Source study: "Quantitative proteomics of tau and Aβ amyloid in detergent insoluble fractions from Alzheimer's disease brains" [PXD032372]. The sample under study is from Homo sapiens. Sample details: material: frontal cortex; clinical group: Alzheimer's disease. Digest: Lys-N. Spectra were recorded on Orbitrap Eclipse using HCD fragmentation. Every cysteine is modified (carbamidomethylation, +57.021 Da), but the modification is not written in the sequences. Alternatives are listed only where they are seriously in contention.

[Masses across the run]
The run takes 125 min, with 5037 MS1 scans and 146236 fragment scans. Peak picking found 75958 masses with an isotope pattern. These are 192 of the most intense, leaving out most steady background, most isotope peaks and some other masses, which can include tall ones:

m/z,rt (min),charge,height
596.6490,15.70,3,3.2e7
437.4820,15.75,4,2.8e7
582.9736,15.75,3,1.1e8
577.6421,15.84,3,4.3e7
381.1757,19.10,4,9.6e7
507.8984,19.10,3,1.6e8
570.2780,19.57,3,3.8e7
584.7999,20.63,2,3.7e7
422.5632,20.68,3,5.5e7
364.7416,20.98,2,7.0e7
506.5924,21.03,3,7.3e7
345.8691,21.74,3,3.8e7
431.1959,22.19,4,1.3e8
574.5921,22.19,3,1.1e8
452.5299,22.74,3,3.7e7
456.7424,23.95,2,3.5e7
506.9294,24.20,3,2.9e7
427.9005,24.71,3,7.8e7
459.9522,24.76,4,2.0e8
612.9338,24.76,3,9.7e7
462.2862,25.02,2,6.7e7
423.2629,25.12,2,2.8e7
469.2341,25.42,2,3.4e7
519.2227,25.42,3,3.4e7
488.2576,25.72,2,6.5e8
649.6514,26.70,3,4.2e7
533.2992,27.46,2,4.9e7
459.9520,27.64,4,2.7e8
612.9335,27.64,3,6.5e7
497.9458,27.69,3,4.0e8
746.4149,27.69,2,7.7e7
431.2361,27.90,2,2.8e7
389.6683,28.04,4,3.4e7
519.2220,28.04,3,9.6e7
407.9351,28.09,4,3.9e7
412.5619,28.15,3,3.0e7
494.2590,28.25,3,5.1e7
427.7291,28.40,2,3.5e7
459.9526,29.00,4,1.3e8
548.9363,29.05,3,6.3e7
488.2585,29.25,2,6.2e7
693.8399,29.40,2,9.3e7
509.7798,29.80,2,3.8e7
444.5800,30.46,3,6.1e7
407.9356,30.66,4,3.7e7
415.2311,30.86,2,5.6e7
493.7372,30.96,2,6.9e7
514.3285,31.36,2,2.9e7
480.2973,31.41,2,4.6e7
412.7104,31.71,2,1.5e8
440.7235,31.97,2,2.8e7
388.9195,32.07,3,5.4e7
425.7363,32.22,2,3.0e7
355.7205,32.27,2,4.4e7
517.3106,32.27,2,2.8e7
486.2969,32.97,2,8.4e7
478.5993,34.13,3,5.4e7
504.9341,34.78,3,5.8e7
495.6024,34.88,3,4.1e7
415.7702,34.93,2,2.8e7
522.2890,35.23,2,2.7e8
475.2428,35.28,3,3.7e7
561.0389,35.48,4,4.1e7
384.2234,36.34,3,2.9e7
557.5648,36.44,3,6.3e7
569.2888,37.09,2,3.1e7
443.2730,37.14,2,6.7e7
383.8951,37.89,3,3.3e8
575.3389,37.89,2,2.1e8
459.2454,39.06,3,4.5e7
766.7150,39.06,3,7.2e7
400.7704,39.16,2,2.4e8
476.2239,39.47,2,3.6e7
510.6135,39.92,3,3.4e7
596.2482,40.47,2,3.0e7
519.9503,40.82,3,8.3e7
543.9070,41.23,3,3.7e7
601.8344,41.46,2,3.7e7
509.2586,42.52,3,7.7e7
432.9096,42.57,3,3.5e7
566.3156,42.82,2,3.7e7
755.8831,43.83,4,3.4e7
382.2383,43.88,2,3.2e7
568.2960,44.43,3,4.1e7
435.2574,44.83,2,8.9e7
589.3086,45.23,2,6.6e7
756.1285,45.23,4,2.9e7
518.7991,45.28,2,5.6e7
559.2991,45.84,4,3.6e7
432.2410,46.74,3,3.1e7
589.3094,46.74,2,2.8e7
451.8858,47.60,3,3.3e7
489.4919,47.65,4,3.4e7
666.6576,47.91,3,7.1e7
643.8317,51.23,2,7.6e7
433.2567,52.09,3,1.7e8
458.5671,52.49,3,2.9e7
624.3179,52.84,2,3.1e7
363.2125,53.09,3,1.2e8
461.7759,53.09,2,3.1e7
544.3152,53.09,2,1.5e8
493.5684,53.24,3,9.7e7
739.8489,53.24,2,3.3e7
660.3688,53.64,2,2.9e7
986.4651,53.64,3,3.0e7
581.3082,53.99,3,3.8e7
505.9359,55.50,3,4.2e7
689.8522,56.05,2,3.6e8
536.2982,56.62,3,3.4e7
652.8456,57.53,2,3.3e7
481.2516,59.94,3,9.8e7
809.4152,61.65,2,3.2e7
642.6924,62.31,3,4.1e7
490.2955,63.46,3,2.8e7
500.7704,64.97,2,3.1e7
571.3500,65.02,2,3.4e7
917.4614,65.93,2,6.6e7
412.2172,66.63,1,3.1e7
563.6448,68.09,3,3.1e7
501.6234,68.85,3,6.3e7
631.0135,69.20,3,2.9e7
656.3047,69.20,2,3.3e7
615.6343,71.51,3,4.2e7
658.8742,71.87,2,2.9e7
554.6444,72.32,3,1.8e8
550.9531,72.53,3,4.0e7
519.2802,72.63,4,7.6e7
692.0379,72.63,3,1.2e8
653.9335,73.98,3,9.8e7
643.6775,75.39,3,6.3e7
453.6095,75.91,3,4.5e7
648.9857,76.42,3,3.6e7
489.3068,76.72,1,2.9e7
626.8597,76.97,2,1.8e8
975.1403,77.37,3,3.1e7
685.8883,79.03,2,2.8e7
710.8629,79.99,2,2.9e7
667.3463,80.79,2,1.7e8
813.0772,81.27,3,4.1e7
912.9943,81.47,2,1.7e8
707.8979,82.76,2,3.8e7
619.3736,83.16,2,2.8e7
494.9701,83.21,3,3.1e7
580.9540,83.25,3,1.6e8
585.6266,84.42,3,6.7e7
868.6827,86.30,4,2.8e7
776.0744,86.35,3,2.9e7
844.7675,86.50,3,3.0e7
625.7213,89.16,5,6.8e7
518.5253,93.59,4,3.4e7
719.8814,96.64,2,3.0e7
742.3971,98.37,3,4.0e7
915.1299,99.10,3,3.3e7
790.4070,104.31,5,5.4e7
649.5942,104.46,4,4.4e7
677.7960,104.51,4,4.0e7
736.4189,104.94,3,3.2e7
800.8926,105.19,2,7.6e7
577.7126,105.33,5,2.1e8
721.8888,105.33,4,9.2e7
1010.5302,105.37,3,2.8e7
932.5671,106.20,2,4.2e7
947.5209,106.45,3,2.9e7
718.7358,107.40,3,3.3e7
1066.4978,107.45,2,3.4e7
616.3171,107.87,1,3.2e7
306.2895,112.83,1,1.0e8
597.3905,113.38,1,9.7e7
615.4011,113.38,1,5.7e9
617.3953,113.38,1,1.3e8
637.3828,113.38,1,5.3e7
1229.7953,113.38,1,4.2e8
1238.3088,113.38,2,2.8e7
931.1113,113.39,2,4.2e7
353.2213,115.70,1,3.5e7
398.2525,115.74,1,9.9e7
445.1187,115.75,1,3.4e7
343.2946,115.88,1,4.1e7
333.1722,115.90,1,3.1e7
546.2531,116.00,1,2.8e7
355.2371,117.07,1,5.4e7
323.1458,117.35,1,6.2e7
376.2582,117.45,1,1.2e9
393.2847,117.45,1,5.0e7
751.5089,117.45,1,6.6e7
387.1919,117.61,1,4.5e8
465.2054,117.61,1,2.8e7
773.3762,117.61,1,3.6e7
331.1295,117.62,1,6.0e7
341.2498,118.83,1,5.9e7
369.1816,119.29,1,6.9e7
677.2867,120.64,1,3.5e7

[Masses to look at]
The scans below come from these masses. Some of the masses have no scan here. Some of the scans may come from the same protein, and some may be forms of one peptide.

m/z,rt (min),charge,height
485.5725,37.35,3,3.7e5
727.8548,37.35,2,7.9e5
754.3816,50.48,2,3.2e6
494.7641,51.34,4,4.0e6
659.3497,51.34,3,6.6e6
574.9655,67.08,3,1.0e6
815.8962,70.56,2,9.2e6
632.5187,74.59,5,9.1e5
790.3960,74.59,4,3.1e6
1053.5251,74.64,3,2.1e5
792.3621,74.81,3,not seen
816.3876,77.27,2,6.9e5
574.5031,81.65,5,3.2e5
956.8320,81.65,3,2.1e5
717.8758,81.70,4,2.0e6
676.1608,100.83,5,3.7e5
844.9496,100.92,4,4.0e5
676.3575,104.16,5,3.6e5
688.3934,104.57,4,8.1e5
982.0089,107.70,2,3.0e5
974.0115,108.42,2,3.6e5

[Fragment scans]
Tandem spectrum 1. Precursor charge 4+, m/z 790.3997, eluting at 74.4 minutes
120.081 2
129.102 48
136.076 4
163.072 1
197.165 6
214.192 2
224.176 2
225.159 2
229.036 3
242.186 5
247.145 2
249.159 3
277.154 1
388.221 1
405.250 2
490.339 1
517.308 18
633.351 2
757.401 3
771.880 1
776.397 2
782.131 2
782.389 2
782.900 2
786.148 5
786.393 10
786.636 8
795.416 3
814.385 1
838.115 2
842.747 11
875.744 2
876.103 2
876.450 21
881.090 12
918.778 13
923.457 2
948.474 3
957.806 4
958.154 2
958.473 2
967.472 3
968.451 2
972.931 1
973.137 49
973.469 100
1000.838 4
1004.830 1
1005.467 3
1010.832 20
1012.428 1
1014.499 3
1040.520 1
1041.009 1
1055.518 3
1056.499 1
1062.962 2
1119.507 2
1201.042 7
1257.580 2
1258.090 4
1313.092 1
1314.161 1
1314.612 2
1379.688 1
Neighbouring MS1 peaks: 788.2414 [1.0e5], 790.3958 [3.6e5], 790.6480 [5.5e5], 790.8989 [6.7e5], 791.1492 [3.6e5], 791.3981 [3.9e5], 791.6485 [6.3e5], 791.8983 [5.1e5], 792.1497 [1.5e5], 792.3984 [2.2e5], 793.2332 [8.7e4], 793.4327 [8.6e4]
Interpretation: KIYIDSNNNPERFLRENPYYDSRVVG
Confidence: strong, 90%
Other candidates: none in contention
From: Clathrin heavy chain 1 (CLTC, Q00610)
Labelled peaks: y5 = 517.31; y8 = 958.47; y9 = 1055.52; y21 3+ = 842.75; y22 3+ = 881.09; y23 3+ = 918.78; y24 3+ = 973.14; y25 3+ = 1010.83; b2 = 242.19; b3 = 405.25; b5 = 633.35; b8 = 948.47; y17-NH3 2+ = 1040.52; b2-H2O = 224.18; b2-NH3 = 225.16; b3-NH3 = 388.22; a2 = 214.19; parent-NH3 4+ = 786.15; Imm-F = 120.08; Imm-Y = 136.08; parent-NH3 4+ isotope = 786.39; y24 3+ isotope = 973.47

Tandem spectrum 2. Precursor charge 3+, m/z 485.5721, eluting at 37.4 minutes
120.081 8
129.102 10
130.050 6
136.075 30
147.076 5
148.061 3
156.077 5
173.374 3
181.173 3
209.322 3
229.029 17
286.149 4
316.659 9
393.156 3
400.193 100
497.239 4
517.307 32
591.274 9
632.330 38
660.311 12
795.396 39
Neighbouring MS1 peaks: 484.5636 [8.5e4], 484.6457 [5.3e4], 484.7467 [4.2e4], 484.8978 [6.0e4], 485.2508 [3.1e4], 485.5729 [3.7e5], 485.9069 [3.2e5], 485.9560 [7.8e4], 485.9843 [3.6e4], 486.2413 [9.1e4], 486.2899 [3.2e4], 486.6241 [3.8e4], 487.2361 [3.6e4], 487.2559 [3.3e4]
Interpretation: RENPYYDSRVVG
Confidence: very strong, 99%
Other candidates: none in contention
From: Clathrin heavy chain 1 (CLTC, Q00610)
Labelled peaks: y5 = 517.31; y6 = 632.33; y7 = 795.40; b2 = 286.15; b3 = 400.19; b4 = 497.24; b5 = 660.31; b9 2+ = 591.27; Imm-Y = 136.08

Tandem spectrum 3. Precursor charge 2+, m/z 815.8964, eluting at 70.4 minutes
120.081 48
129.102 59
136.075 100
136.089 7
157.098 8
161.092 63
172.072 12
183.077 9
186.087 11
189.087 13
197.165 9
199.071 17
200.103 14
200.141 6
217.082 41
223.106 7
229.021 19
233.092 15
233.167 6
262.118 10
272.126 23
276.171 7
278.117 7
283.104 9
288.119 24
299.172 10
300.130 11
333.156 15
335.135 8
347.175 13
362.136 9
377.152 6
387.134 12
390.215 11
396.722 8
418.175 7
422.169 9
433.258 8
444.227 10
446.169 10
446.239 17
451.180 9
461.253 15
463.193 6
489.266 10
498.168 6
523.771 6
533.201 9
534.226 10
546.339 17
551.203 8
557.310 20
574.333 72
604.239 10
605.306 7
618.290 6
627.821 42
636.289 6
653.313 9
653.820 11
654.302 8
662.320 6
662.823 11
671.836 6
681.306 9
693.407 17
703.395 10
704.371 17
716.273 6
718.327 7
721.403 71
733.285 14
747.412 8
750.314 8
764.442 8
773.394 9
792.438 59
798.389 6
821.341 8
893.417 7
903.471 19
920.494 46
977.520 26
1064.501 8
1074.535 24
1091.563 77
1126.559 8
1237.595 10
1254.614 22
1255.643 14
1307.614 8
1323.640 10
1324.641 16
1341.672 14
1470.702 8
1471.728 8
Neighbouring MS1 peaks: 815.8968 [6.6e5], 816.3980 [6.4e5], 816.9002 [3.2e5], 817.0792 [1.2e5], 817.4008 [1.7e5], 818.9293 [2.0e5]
Interpretation: KFNALFAQGNYSEAA
Confidence: very strong, 99%
Other candidates: none in contention
From: Clathrin heavy chain 1 (CLTC, Q00610)
Labelled peaks: y2 = 161.09; b2 = 276.17; b3 = 390.22; b4 = 461.25; b5 = 574.33; b6 = 721.40; b7 = 792.44; b7 2+ = 396.72; b8 = 920.49; b9 = 977.52; b9 2+ = 489.27; b10 = 1091.56; b11 = 1254.61; b11 2+ = 627.82; b12 = 1341.67; b13 = 1470.70; y3-H2O = 272.13; y8-H2O = 821.34; b4-NH3 = 444.23; b5-NH3 = 557.31; b6-H2O = 703.40; b6-NH3 = 704.37; b8-NH3 = 903.47; b10-NH3 = 1074.54; b11-NH3 = 1237.60; b12-H2O = 1323.64; b12-NH3 = 1324.64; b12-H2O 2+ = 662.32; b12-NH3 2+ = 662.82; a4 = 433.26; a5 = 546.34; a6 = 693.41; a7 = 764.44; int(GN) = 172.07; int(NA) = 186.09; int(SE-CO) = 189.09; int(SE-H2O) = 199.07; int(AQ) = 200.10; int(SE) = 217.08; int(FN) = 262.12; int(SEA) = 288.12; int(NAL) = 299.17; int(QGN) = 300.13; int(FNA) = 333.16; int(GNY) = 335.14; int(GNYS) = 422.17; int(FNAL) = 446.24; int(YSEA) = 451.18; int(QGNY) = 463.19; Imm-F = 120.08; Imm-Y = 136.08

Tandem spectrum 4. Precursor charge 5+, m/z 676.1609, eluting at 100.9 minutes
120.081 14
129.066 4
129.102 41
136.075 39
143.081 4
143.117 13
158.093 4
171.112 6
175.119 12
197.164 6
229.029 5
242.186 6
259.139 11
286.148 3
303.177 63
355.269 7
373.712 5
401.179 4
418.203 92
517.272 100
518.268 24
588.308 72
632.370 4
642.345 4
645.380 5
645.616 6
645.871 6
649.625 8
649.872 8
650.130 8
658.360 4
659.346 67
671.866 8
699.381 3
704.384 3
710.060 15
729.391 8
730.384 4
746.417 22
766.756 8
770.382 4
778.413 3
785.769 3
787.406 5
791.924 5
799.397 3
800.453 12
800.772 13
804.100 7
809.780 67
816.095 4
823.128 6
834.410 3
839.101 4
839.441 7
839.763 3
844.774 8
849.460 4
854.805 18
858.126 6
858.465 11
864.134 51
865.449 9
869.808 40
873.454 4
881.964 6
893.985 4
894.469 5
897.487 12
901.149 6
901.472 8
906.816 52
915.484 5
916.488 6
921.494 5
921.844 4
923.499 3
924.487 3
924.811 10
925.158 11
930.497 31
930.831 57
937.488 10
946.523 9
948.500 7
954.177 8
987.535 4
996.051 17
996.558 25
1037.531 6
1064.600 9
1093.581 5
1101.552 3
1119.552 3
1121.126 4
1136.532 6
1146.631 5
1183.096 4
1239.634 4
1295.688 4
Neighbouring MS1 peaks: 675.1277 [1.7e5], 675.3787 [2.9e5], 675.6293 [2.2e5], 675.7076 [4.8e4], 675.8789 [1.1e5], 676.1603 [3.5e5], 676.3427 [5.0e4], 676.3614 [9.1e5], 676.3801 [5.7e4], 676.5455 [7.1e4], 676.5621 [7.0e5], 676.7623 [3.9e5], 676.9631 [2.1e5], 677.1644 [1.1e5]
Interpretation: KLLYNNVSNFGRLASTLVHLGEYQAAVDGAR
Confidence: very strong, 99%
Other candidates: none in contention
From: Clathrin heavy chain 1 (CLTC, Q00610)
Labelled peaks: y1 = 175.12; y3 = 303.18; y4 = 418.20; y5 = 517.27; y5 2+ = 259.14; y6 = 588.31; y7 = 659.35; y8 = 787.41; y11 = 1136.53; y24 3+ = 844.77; b2 = 242.19; b3 = 355.27; b5 = 632.37; b6 = 746.42; b6 2+ = 373.71; b17 2+ = 946.52; b18 2+ = 996.05; b19 3+ = 710.06; b20 2+ = 1121.13; b21 3+ = 766.76; b22 3+ = 809.78; b23 2+ = 1295.69; b23 3+ = 864.13; b24 3+ = 906.82; b25 3+ = 930.50; b26 3+ = 954.18; y1-NH3 = 158.09; y3-NH3 = 286.15; y4-NH3 = 401.18; y8-NH3 = 770.38; b6-NH3 = 729.39; b8-NH3 = 915.48; b18-NH3 2+ = 987.54; int(GA) = 129.07; int(AA) = 143.08; int(LG-CO) = 143.12; int(LG) = 171.11; Imm-F = 120.08; Imm-Y = 136.08; b25 3+ isotope = 930.83; b18 2+ isotope = 996.56

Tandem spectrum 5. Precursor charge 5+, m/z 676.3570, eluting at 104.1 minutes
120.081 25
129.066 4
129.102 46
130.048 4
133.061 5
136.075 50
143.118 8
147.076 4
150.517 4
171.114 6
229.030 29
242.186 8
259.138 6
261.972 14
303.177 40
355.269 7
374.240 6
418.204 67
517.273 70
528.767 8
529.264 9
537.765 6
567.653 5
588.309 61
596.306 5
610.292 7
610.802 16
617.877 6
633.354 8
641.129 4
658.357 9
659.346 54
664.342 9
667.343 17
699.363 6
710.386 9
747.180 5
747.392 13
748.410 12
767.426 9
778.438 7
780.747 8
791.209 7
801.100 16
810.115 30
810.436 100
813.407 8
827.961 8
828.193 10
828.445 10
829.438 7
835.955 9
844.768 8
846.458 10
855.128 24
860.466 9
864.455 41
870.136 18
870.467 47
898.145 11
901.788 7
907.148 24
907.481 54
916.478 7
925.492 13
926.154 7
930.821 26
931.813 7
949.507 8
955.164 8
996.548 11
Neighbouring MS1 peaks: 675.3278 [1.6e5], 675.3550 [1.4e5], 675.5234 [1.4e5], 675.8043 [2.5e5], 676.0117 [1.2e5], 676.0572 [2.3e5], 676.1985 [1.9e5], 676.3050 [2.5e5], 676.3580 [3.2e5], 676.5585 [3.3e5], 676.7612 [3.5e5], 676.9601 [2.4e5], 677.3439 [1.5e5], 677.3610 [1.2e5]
Compared with scan 4, this peptide measures about 0.98 Da heavier. Recurring here: that scan's b3, y3, y4, y5, y5 2+, y6, y7 and y24 3+. Moved by the same mass, divided by the ion's charge: scan 4's b5 to 633.35, b18 2+ to 996.55, b19 3+ to 710.39, b23 3+ to 864.46, b24 3+ to 907.15.
Interpretation: KLLYN(+0.98)NVSNFGRLASTLVHLGEYQAAVDGAR
Confidence: moderate, 75%
Other candidates: KLLYNN(+0.98)VSNFGRLASTLVHLGEYQAAVDGAR [very weak, 20%]
From: Clathrin heavy chain 1 (CLTC, Q00610)
Labelled peaks (first sequence): y3 = 303.18; y4 = 418.20; y5 = 517.27; y5 2+ = 259.14; y6 = 588.31; y7 = 659.35; y17 3+ = 596.31; y24 3+ = 844.77; b2 = 242.19; b3 = 355.27; b5 = 633.35; b18 2+ = 996.55; b19 3+ = 710.39; b23 3+ = 864.46; b24 3+ = 907.15; b25 3+ = 930.82; b7-NH3 = 829.44; b8-NH3 = 916.48; int(GA) = 129.07; int(LG-CO) = 143.12; int(LG) = 171.11; Imm-F = 120.08; Imm-Y = 136.08; b24 3+ isotope = 907.48

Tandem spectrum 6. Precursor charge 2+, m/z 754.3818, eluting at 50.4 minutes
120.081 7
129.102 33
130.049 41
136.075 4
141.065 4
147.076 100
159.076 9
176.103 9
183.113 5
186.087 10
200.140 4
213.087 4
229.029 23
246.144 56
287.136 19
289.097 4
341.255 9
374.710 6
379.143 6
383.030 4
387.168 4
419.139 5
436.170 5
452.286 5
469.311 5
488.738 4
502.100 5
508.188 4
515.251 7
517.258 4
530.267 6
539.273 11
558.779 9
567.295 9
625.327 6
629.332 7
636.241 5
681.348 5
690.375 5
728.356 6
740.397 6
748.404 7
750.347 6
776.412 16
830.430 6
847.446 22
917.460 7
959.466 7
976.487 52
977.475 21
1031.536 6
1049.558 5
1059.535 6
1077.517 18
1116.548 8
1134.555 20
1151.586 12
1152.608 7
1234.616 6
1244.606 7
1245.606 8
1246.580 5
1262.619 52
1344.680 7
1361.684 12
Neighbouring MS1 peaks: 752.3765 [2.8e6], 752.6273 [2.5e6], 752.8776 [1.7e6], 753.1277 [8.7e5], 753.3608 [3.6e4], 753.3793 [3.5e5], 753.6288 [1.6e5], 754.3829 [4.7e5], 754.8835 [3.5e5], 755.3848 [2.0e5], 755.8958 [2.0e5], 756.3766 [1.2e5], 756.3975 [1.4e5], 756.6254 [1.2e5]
Interpretation: KVIQCFAETGQVQ
Confidence: very strong, 99%
Other candidates: none in contention
From: Clathrin heavy chain 1 (CLTC, Q00610)
Labelled peaks: y1 = 147.08; y2 = 246.14; b3 = 341.26; b4 = 469.31; b6 = 776.41; b7 = 847.45; b8 = 976.49; b9 2+ = 539.27; b10 = 1134.56; b11 = 1262.62; b12 = 1361.68; b12 2+ = 681.35; y1-NH3 = 130.05; y5-NH3 = 515.25; b4-NH3 = 452.29; b7-NH3 = 830.43; b8-NH3 = 959.47; b9-H2O = 1059.54; b9-H2O 2+ = 530.27; b10-H2O = 1116.55; b10-H2O 2+ = 558.78; b11-H2O = 1244.61; b11-NH3 = 1245.61; a11 = 1234.62; int(TG-H2O) = 141.07; int(TG) = 159.08; int(GQ) = 186.09; int(TGQ) = 287.14; int(QC) = 289.10; int(CFA) = 379.14; int(CFAE) = 508.19; Imm-F = 120.08

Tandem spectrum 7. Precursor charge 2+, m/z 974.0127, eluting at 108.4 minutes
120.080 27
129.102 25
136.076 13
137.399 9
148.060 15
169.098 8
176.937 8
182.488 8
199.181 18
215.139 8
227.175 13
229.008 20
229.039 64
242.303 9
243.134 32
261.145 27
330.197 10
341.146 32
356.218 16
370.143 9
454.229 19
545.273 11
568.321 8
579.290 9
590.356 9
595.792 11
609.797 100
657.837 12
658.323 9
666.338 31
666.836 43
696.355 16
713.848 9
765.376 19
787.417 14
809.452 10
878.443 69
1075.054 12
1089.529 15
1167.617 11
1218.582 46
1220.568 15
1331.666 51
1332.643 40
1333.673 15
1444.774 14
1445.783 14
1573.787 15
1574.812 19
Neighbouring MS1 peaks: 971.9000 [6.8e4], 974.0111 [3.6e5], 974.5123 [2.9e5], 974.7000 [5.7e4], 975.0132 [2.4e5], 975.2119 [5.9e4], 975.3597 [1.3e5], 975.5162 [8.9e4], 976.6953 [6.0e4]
Interpretation: KAFMTADLPNELIELLE
Confidence: very strong, 99%
Other candidates: none in contention
From: Clathrin heavy chain 1 (CLTC, Q00610) (or a close relative)
Labelled peaks: y1 = 148.06; y2 = 261.15; b5 = 579.29; b8 = 878.44; b10 = 1089.53; b10 2+ = 545.27; b11 = 1218.58; b11 2+ = 609.80; b12 = 1331.67; b12 2+ = 666.34; b13 = 1444.77; b14 = 1573.79; y2-H2O = 243.13; y3-H2O = 356.22; int(LI-CO) = 199.18; int(LI) = 227.18; int(PNE) = 341.15; int(LPNE) = 454.23; int(PNELIE) = 696.36; Imm-F = 120.08; b12 2+ isotope = 666.84; b13 isotope = 1445.78

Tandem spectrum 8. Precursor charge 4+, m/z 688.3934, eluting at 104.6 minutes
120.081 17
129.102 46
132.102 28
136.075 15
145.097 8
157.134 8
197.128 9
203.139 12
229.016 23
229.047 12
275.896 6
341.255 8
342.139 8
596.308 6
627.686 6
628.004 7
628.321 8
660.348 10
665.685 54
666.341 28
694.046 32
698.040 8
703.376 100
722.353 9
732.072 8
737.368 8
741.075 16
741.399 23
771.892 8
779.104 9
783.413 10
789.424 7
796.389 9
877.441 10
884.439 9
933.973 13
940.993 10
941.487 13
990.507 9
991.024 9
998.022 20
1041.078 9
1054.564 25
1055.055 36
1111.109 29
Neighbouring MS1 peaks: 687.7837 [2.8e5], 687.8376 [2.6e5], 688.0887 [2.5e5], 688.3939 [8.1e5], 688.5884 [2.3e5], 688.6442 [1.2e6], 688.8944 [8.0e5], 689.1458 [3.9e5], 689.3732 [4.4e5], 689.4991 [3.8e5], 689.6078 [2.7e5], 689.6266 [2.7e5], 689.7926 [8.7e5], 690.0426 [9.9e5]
Interpretation: KIVLDNSVFSEHRNLQNLLILTAI
Confidence: strong, 90%
Other candidates: none in contention
From: Clathrin heavy chain 1 (CLTC, Q00610) (or a close relative)
Labelled peaks: y1 = 132.10; y2 = 203.14; b3 = 341.26; b16 2+ = 940.99; b17 2+ = 998.02; b17 3+ = 665.69; b18 2+ = 1054.56; b18 3+ = 703.38; b19 2+ = 1111.11; b19 3+ = 741.08; Imm-F = 120.08; b16 2+ isotope = 941.49

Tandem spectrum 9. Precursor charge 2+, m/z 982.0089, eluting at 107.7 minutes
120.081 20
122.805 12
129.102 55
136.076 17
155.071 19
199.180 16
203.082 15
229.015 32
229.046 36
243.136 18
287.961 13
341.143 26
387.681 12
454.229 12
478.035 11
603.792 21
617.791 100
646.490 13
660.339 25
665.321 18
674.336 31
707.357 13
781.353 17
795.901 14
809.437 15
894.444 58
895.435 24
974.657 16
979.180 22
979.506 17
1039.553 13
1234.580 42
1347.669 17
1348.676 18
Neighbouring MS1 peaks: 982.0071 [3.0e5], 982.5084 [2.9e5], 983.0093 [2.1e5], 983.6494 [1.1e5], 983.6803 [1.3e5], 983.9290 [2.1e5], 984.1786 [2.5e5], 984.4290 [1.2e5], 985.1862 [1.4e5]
Relative to scan 7, the neutral mass is about 15.99 Da heavier. Moved by the same mass, divided by the ion's charge: scan 7's b8 to 894.44, b11 to 1234.58, b11 2+ to 617.79, b12 to 1347.67, b12 2+ to 674.34.
Interpretation: KAFM(+15.99)TADLPNELIELLE
Confidence: strong, 90%
Other candidates: none in contention
From: Clathrin heavy chain 1 (CLTC, Q00610) (or a close relative)
Labelled peaks: b7 = 781.35; b8 = 894.44; b11 = 1234.58; b11 2+ = 617.79; b12 = 1347.67; b12 2+ = 674.34; y2-H2O = 243.14; b12-H2O 2+ = 665.32; int(PNE) = 341.14; int(LPNE) = 454.23; Imm-F = 120.08; b12 isotope = 1348.68

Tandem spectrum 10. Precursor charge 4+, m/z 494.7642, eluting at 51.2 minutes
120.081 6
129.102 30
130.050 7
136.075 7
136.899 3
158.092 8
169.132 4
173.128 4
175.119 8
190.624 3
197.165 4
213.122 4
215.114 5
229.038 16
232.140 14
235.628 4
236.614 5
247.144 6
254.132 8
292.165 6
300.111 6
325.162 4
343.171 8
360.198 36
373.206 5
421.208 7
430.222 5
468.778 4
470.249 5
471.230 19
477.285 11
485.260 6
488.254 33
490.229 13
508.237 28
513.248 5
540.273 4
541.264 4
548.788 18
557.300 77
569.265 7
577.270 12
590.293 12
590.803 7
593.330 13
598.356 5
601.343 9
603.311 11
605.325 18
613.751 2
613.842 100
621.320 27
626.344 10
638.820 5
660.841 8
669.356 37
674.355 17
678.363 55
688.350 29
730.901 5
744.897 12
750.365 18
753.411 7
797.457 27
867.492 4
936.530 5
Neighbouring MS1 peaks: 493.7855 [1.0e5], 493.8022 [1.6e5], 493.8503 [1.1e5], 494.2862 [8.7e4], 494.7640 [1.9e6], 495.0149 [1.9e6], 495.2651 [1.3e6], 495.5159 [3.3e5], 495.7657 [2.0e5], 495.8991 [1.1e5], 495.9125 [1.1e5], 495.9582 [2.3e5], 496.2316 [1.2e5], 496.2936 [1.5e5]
Interpretation: KYESLELCRPVLQQGR
Confidence: very strong, 99%
Other candidates: none in contention
From: Clathrin heavy chain 1 (CLTC, Q00610)
Labelled peaks: y1 = 175.12; y2 = 232.14; y3 = 360.20; y4 = 488.25; y5 = 601.34; y7 = 797.46; y8 2+ = 477.29; y9 2+ = 557.30; y10 2+ = 613.84; y11 2+ = 678.36; b2 = 292.17; b3 = 421.21; b4 = 508.24; b5 = 621.32; b6 = 750.37; b9 2+ = 590.29; b10 2+ = 638.82; b11 2+ = 688.35; b12 2+ = 744.90; y1-NH3 = 158.09; y2-NH3 = 215.11; y3-NH3 = 343.17; y4-H2O = 470.25; y4-NH3 = 471.23; y8-NH3 = 936.53; y8-NH3 2+ = 468.78; y9-NH3 2+ = 548.79; y10-NH3 2+ = 605.33; y11-H2O 2+ = 669.36; b4-H2O = 490.23; b5-H2O = 603.31; a5 = 593.33; int(LCR) = 430.22; Imm-Y = 136.08

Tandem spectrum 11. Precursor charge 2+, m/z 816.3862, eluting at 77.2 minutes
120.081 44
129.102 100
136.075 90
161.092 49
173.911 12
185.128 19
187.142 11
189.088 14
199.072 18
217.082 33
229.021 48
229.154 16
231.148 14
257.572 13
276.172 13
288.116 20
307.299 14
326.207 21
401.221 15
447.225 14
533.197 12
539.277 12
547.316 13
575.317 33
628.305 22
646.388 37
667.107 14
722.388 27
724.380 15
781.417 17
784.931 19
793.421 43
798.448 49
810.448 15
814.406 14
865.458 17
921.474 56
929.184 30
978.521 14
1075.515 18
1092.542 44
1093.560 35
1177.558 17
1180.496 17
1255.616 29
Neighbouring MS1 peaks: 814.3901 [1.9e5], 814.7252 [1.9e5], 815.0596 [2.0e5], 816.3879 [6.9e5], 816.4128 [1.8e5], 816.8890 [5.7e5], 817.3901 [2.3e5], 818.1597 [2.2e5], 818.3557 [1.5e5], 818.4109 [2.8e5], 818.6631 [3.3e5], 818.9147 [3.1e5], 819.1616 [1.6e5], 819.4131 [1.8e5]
Against scan 3, this peptide measures about 0.98 Da heavier. Recurring here: that scan's b2 and y2. Shifted by that mass: scan 3's b5 to 575.32, b6 to 722.39, b7 to 793.42, b8 to 921.47, b9 to 978.52.
Interpretation: KFN(+0.98)ALFAQGNYSEAA
Confidence: strong, 95%
Other candidates: none in contention
From: Clathrin heavy chain 1 (CLTC, Q00610)
Labelled peaks: y2 = 161.09; b2 = 276.17; b5 = 575.32; b6 = 722.39; b7 = 793.42; b8 = 921.47; b9 = 978.52; b10 = 1092.54; b11 = 1255.62; b11 2+ = 628.31; b10-NH3 = 1075.52; int(AL) = 185.13; int(SE-CO) = 189.09; int(SE-H2O) = 199.07; int(SE) = 217.08; int(SEA) = 288.12; int(FN(+0.98)AL) = 447.23; Imm-F = 120.08; Imm-Y = 136.08

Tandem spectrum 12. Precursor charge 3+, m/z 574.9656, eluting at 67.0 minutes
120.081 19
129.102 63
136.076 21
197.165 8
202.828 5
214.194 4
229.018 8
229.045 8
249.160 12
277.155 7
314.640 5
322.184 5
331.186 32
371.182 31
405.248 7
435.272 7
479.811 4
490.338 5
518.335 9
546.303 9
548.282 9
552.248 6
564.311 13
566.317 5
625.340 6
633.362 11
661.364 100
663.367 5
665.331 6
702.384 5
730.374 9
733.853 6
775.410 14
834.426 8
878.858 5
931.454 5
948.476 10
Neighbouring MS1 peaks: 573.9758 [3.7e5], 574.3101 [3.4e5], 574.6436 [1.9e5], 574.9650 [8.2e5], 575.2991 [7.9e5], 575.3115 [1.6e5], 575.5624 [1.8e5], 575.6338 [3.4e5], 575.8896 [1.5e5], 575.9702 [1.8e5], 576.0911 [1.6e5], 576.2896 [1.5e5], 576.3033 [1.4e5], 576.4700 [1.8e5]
Compared with scan 1, this peptide measures about 1435.69 Da lighter. Shared peaks include that scan's b3, b5 and b8.
Interpretation: KIYIDSNNNPERFL
Confidence: very strong, 99%
Other candidates: none in contention
From: Clathrin heavy chain 1 (CLTC, Q00610)
Labelled peaks: y3 = 435.27; y4 = 564.31; y5 = 661.36; y5 2+ = 331.19; y6 = 775.41; b3 = 405.25; b4 = 518.34; b5 = 633.36; b7 = 834.43; b8 = 948.48; y4-H2O = 546.30; y5-H2O 2+ = 322.18; b6-H2O = 702.38; b8-NH3 = 931.45; a2 = 214.19; a4 = 490.34; int(IY-CO) = 249.16; int(IY) = 277.16; Imm-F = 120.08; Imm-Y = 136.08

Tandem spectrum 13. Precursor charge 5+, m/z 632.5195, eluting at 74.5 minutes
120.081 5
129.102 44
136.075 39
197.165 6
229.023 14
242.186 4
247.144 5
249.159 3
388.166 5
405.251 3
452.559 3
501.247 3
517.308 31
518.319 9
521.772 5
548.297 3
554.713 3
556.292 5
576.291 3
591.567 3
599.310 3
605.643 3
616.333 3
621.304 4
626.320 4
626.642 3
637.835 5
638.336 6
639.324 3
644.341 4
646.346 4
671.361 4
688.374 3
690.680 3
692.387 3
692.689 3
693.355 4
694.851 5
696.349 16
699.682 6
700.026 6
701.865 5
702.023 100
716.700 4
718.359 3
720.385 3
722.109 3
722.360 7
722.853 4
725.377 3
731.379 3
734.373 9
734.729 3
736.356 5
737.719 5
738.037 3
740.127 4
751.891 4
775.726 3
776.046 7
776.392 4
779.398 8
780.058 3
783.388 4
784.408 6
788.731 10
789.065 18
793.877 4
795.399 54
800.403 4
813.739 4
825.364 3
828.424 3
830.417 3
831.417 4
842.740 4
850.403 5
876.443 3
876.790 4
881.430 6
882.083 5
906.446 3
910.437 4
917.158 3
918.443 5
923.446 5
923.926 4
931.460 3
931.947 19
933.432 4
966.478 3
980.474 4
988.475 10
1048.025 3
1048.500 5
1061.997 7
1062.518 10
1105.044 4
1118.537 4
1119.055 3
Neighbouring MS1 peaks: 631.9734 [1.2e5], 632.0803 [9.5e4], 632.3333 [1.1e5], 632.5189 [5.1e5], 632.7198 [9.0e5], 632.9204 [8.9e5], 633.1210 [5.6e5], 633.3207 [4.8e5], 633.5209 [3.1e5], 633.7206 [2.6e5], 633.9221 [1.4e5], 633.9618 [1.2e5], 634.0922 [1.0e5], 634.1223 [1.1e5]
Same neutral mass as scan 1, at another charge and at about the same time. Recurring here: scan 1's b2, b3, y5 and y21 3+.
Interpretation: KIYIDSNNNPERFLRENPYYDSRVVG
Confidence: very strong, 99%
Other candidates: none in contention
From: Clathrin heavy chain 1 (CLTC, Q00610)
Labelled peaks: y5 = 517.31; y7 = 795.40; y13 2+ = 784.41; y17 3+ = 699.68; y19 3+ = 775.73; y20 3+ = 813.74; y21 3+ = 842.74; b2 = 242.19; b3 = 405.25; b6 = 720.39; b9 = 1062.52; b12 2+ = 722.85; b17 3+ = 702.02; b18 3+ = 734.37; b19 3+ = 788.73; b21 3+ = 881.43; b22 3+ = 910.44; b5-NH3 = 616.33; b8-NH3 = 931.46; Imm-F = 120.08; Imm-Y = 136.08; b19 3+ isotope = 789.07

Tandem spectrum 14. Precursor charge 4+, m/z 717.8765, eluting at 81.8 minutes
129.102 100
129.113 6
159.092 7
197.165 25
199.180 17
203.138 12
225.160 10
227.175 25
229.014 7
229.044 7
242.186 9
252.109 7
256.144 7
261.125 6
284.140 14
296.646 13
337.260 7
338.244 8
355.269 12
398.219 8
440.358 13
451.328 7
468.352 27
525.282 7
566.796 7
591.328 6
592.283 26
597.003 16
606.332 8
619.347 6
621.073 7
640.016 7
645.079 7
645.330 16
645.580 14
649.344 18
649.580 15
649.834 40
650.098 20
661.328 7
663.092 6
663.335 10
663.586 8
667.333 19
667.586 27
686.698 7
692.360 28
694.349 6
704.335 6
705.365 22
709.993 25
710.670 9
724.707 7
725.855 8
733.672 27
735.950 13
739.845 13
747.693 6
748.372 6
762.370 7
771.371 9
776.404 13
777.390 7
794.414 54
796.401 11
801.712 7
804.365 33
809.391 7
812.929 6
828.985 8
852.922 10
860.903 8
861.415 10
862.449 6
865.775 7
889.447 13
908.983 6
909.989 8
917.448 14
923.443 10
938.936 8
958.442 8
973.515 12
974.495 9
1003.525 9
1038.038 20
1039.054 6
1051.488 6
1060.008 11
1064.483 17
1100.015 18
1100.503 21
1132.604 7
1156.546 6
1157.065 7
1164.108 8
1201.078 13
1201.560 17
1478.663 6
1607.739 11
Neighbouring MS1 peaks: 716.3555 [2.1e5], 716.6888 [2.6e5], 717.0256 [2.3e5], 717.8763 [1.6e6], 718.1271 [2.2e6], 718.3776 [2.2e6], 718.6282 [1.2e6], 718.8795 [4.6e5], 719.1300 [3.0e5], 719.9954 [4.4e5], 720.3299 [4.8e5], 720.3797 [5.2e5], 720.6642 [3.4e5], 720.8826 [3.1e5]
Interpretation: KLLLPWLEARIHEGCEEPATHNALA
Confidence: very strong, 99%
Other candidates: none in contention
From: Clathrin heavy chain 1 (CLTC, Q00610)
Labelled peaks: y2 = 203.14; y5 = 525.28; y8 = 794.41; y9 = 923.44; y21 2+ = 1201.08; b2 = 242.19; b3 = 355.27; b4 = 468.35; b12 2+ = 735.95; b14 2+ = 828.99; b15 2+ = 908.98; b15 3+ = 606.33; b16 2+ = 973.52; b16 3+ = 649.34; b17 2+ = 1038.04; b17 3+ = 692.36; b18 3+ = 724.71; b22 3+ = 865.78; b23 3+ = 889.45; y8-H2O = 776.40; y8-NH3 = 777.39; b2-NH3 = 225.16; b3-H2O = 337.26; b3-NH3 = 338.24; b4-NH3 = 451.33; b20-NH3 2+ = 1164.11; a4 = 440.36; int(PATHNA) = 592.28; Imm-R = 129.11; Imm-W = 159.09

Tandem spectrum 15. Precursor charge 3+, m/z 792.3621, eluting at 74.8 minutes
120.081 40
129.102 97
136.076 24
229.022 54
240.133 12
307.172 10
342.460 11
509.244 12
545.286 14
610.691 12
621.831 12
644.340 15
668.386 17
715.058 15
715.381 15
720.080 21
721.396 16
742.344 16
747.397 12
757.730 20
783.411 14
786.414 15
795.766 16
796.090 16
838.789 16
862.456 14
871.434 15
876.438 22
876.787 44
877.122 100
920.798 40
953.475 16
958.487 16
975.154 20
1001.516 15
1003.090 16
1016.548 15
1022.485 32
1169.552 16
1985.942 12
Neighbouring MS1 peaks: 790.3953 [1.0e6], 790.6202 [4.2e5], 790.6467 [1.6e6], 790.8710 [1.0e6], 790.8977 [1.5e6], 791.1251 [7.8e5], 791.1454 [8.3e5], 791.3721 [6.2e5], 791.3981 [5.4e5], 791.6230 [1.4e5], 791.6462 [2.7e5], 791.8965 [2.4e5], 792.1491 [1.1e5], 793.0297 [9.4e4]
Interpretation: KM(+15.99)EGNAEESTLFCFAVRGQAGG
Confidence: strong, 90%
Other candidates: none in contention
From: Clathrin heavy chain 1 (CLTC, Q00610)
Labelled peaks: y6 = 545.29; y7 = 644.34; y8 = 715.38; y9 = 862.46; y10 = 1022.49; y11 = 1169.55; Imm-F = 120.08

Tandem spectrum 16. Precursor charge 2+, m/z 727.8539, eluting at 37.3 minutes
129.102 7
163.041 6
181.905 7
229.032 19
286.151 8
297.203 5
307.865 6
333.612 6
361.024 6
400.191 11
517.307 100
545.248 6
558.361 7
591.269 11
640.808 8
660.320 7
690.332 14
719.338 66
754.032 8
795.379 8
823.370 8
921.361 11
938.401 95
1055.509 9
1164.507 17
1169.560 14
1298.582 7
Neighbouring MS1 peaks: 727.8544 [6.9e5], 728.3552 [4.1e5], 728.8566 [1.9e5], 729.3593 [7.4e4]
The same neutral mass as scan 2, at another charge and at about the same time. Shared peaks include scan 2's b2, b3, b5, b9 2+ and y5.
Interpretation: RENPYYDSRVVG
Confidence: very strong, 99%
Other candidates: none in contention
From: Clathrin heavy chain 1 (CLTC, Q00610)
Labelled peaks: y5 = 517.31; y9 = 1055.51; y10 = 1169.56; y11 = 1298.58; b2 = 286.15; b3 = 400.19; b5 = 660.32; b6 = 823.37; b7 = 938.40; b9 2+ = 591.27; b10 2+ = 640.81; b11 2+ = 690.33; b7-NH3 = 921.36; b9-NH3 = 1164.51; a6 = 795.38; parent-NH3 2+ = 719.34

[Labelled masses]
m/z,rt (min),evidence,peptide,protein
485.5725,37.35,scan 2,RENPYYDSRVVG,CLTC
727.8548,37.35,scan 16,RENPYYDSRVVG,CLTC
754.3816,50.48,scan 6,KVIQCFAETGQVQ,CLTC
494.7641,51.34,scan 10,KYESLELCRPVLQQGR,CLTC
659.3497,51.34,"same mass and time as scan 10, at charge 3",KYESLELCRPVLQQGR,CLTC
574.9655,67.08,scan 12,KIYIDSNNNPERFL,CLTC
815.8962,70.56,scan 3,KFNALFAQGNYSEAA,CLTC
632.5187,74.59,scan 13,KIYIDSNNNPERFLRENPYYDSRVVG,CLTC
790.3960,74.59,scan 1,KIYIDSNNNPERFLRENPYYDSRVVG,CLTC
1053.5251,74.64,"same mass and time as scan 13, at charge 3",KIYIDSNNNPERFLRENPYYDSRVVG,CLTC
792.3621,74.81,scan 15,KM(+15.99)EGNAEESTLFCFAVRGQAGG,CLTC
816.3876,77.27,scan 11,KFN(+0.98)ALFAQGNYSEAA,CLTC
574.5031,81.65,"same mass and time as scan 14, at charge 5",KLLLPWLEARIHEGCEEPATHNALA,CLTC
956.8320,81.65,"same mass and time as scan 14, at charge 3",KLLLPWLEARIHEGCEEPATHNALA,CLTC
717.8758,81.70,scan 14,KLLLPWLEARIHEGCEEPATHNALA,CLTC
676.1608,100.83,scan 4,KLLYNNVSNFGRLASTLVHLGEYQAAVDGAR,CLTC
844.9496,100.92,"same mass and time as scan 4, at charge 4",KLLYNNVSNFGRLASTLVHLGEYQAAVDGAR,CLTC
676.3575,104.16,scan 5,KLLYN(+0.98)NVSNFGRLASTLVHLGEYQAAVDGAR (site uncertain),CLTC
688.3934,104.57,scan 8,KIVLDNSVFSEHRNLQNLLILTAI,CLTC (or a close relative)
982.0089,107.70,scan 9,KAFM(+15.99)TADLPNELIELLE,CLTC (or a close relative)
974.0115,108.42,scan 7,KAFMTADLPNELIELLE,CLTC (or a close relative)

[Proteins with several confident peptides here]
- Scans 1, 2, 3, 4, 5, 6, 7, 8, 9, 10, 11, 12, 13, 14, 15 and 16: 11 peptides of Clathrin heavy chain 1 (CLTC, Q00610). These scans cover residues 205-226, 367-381, 429-444, 487-499, 856-906, 993-1033 and 1215-1245 of its 1675 residues. 2 of the peptides could also come from a close relative.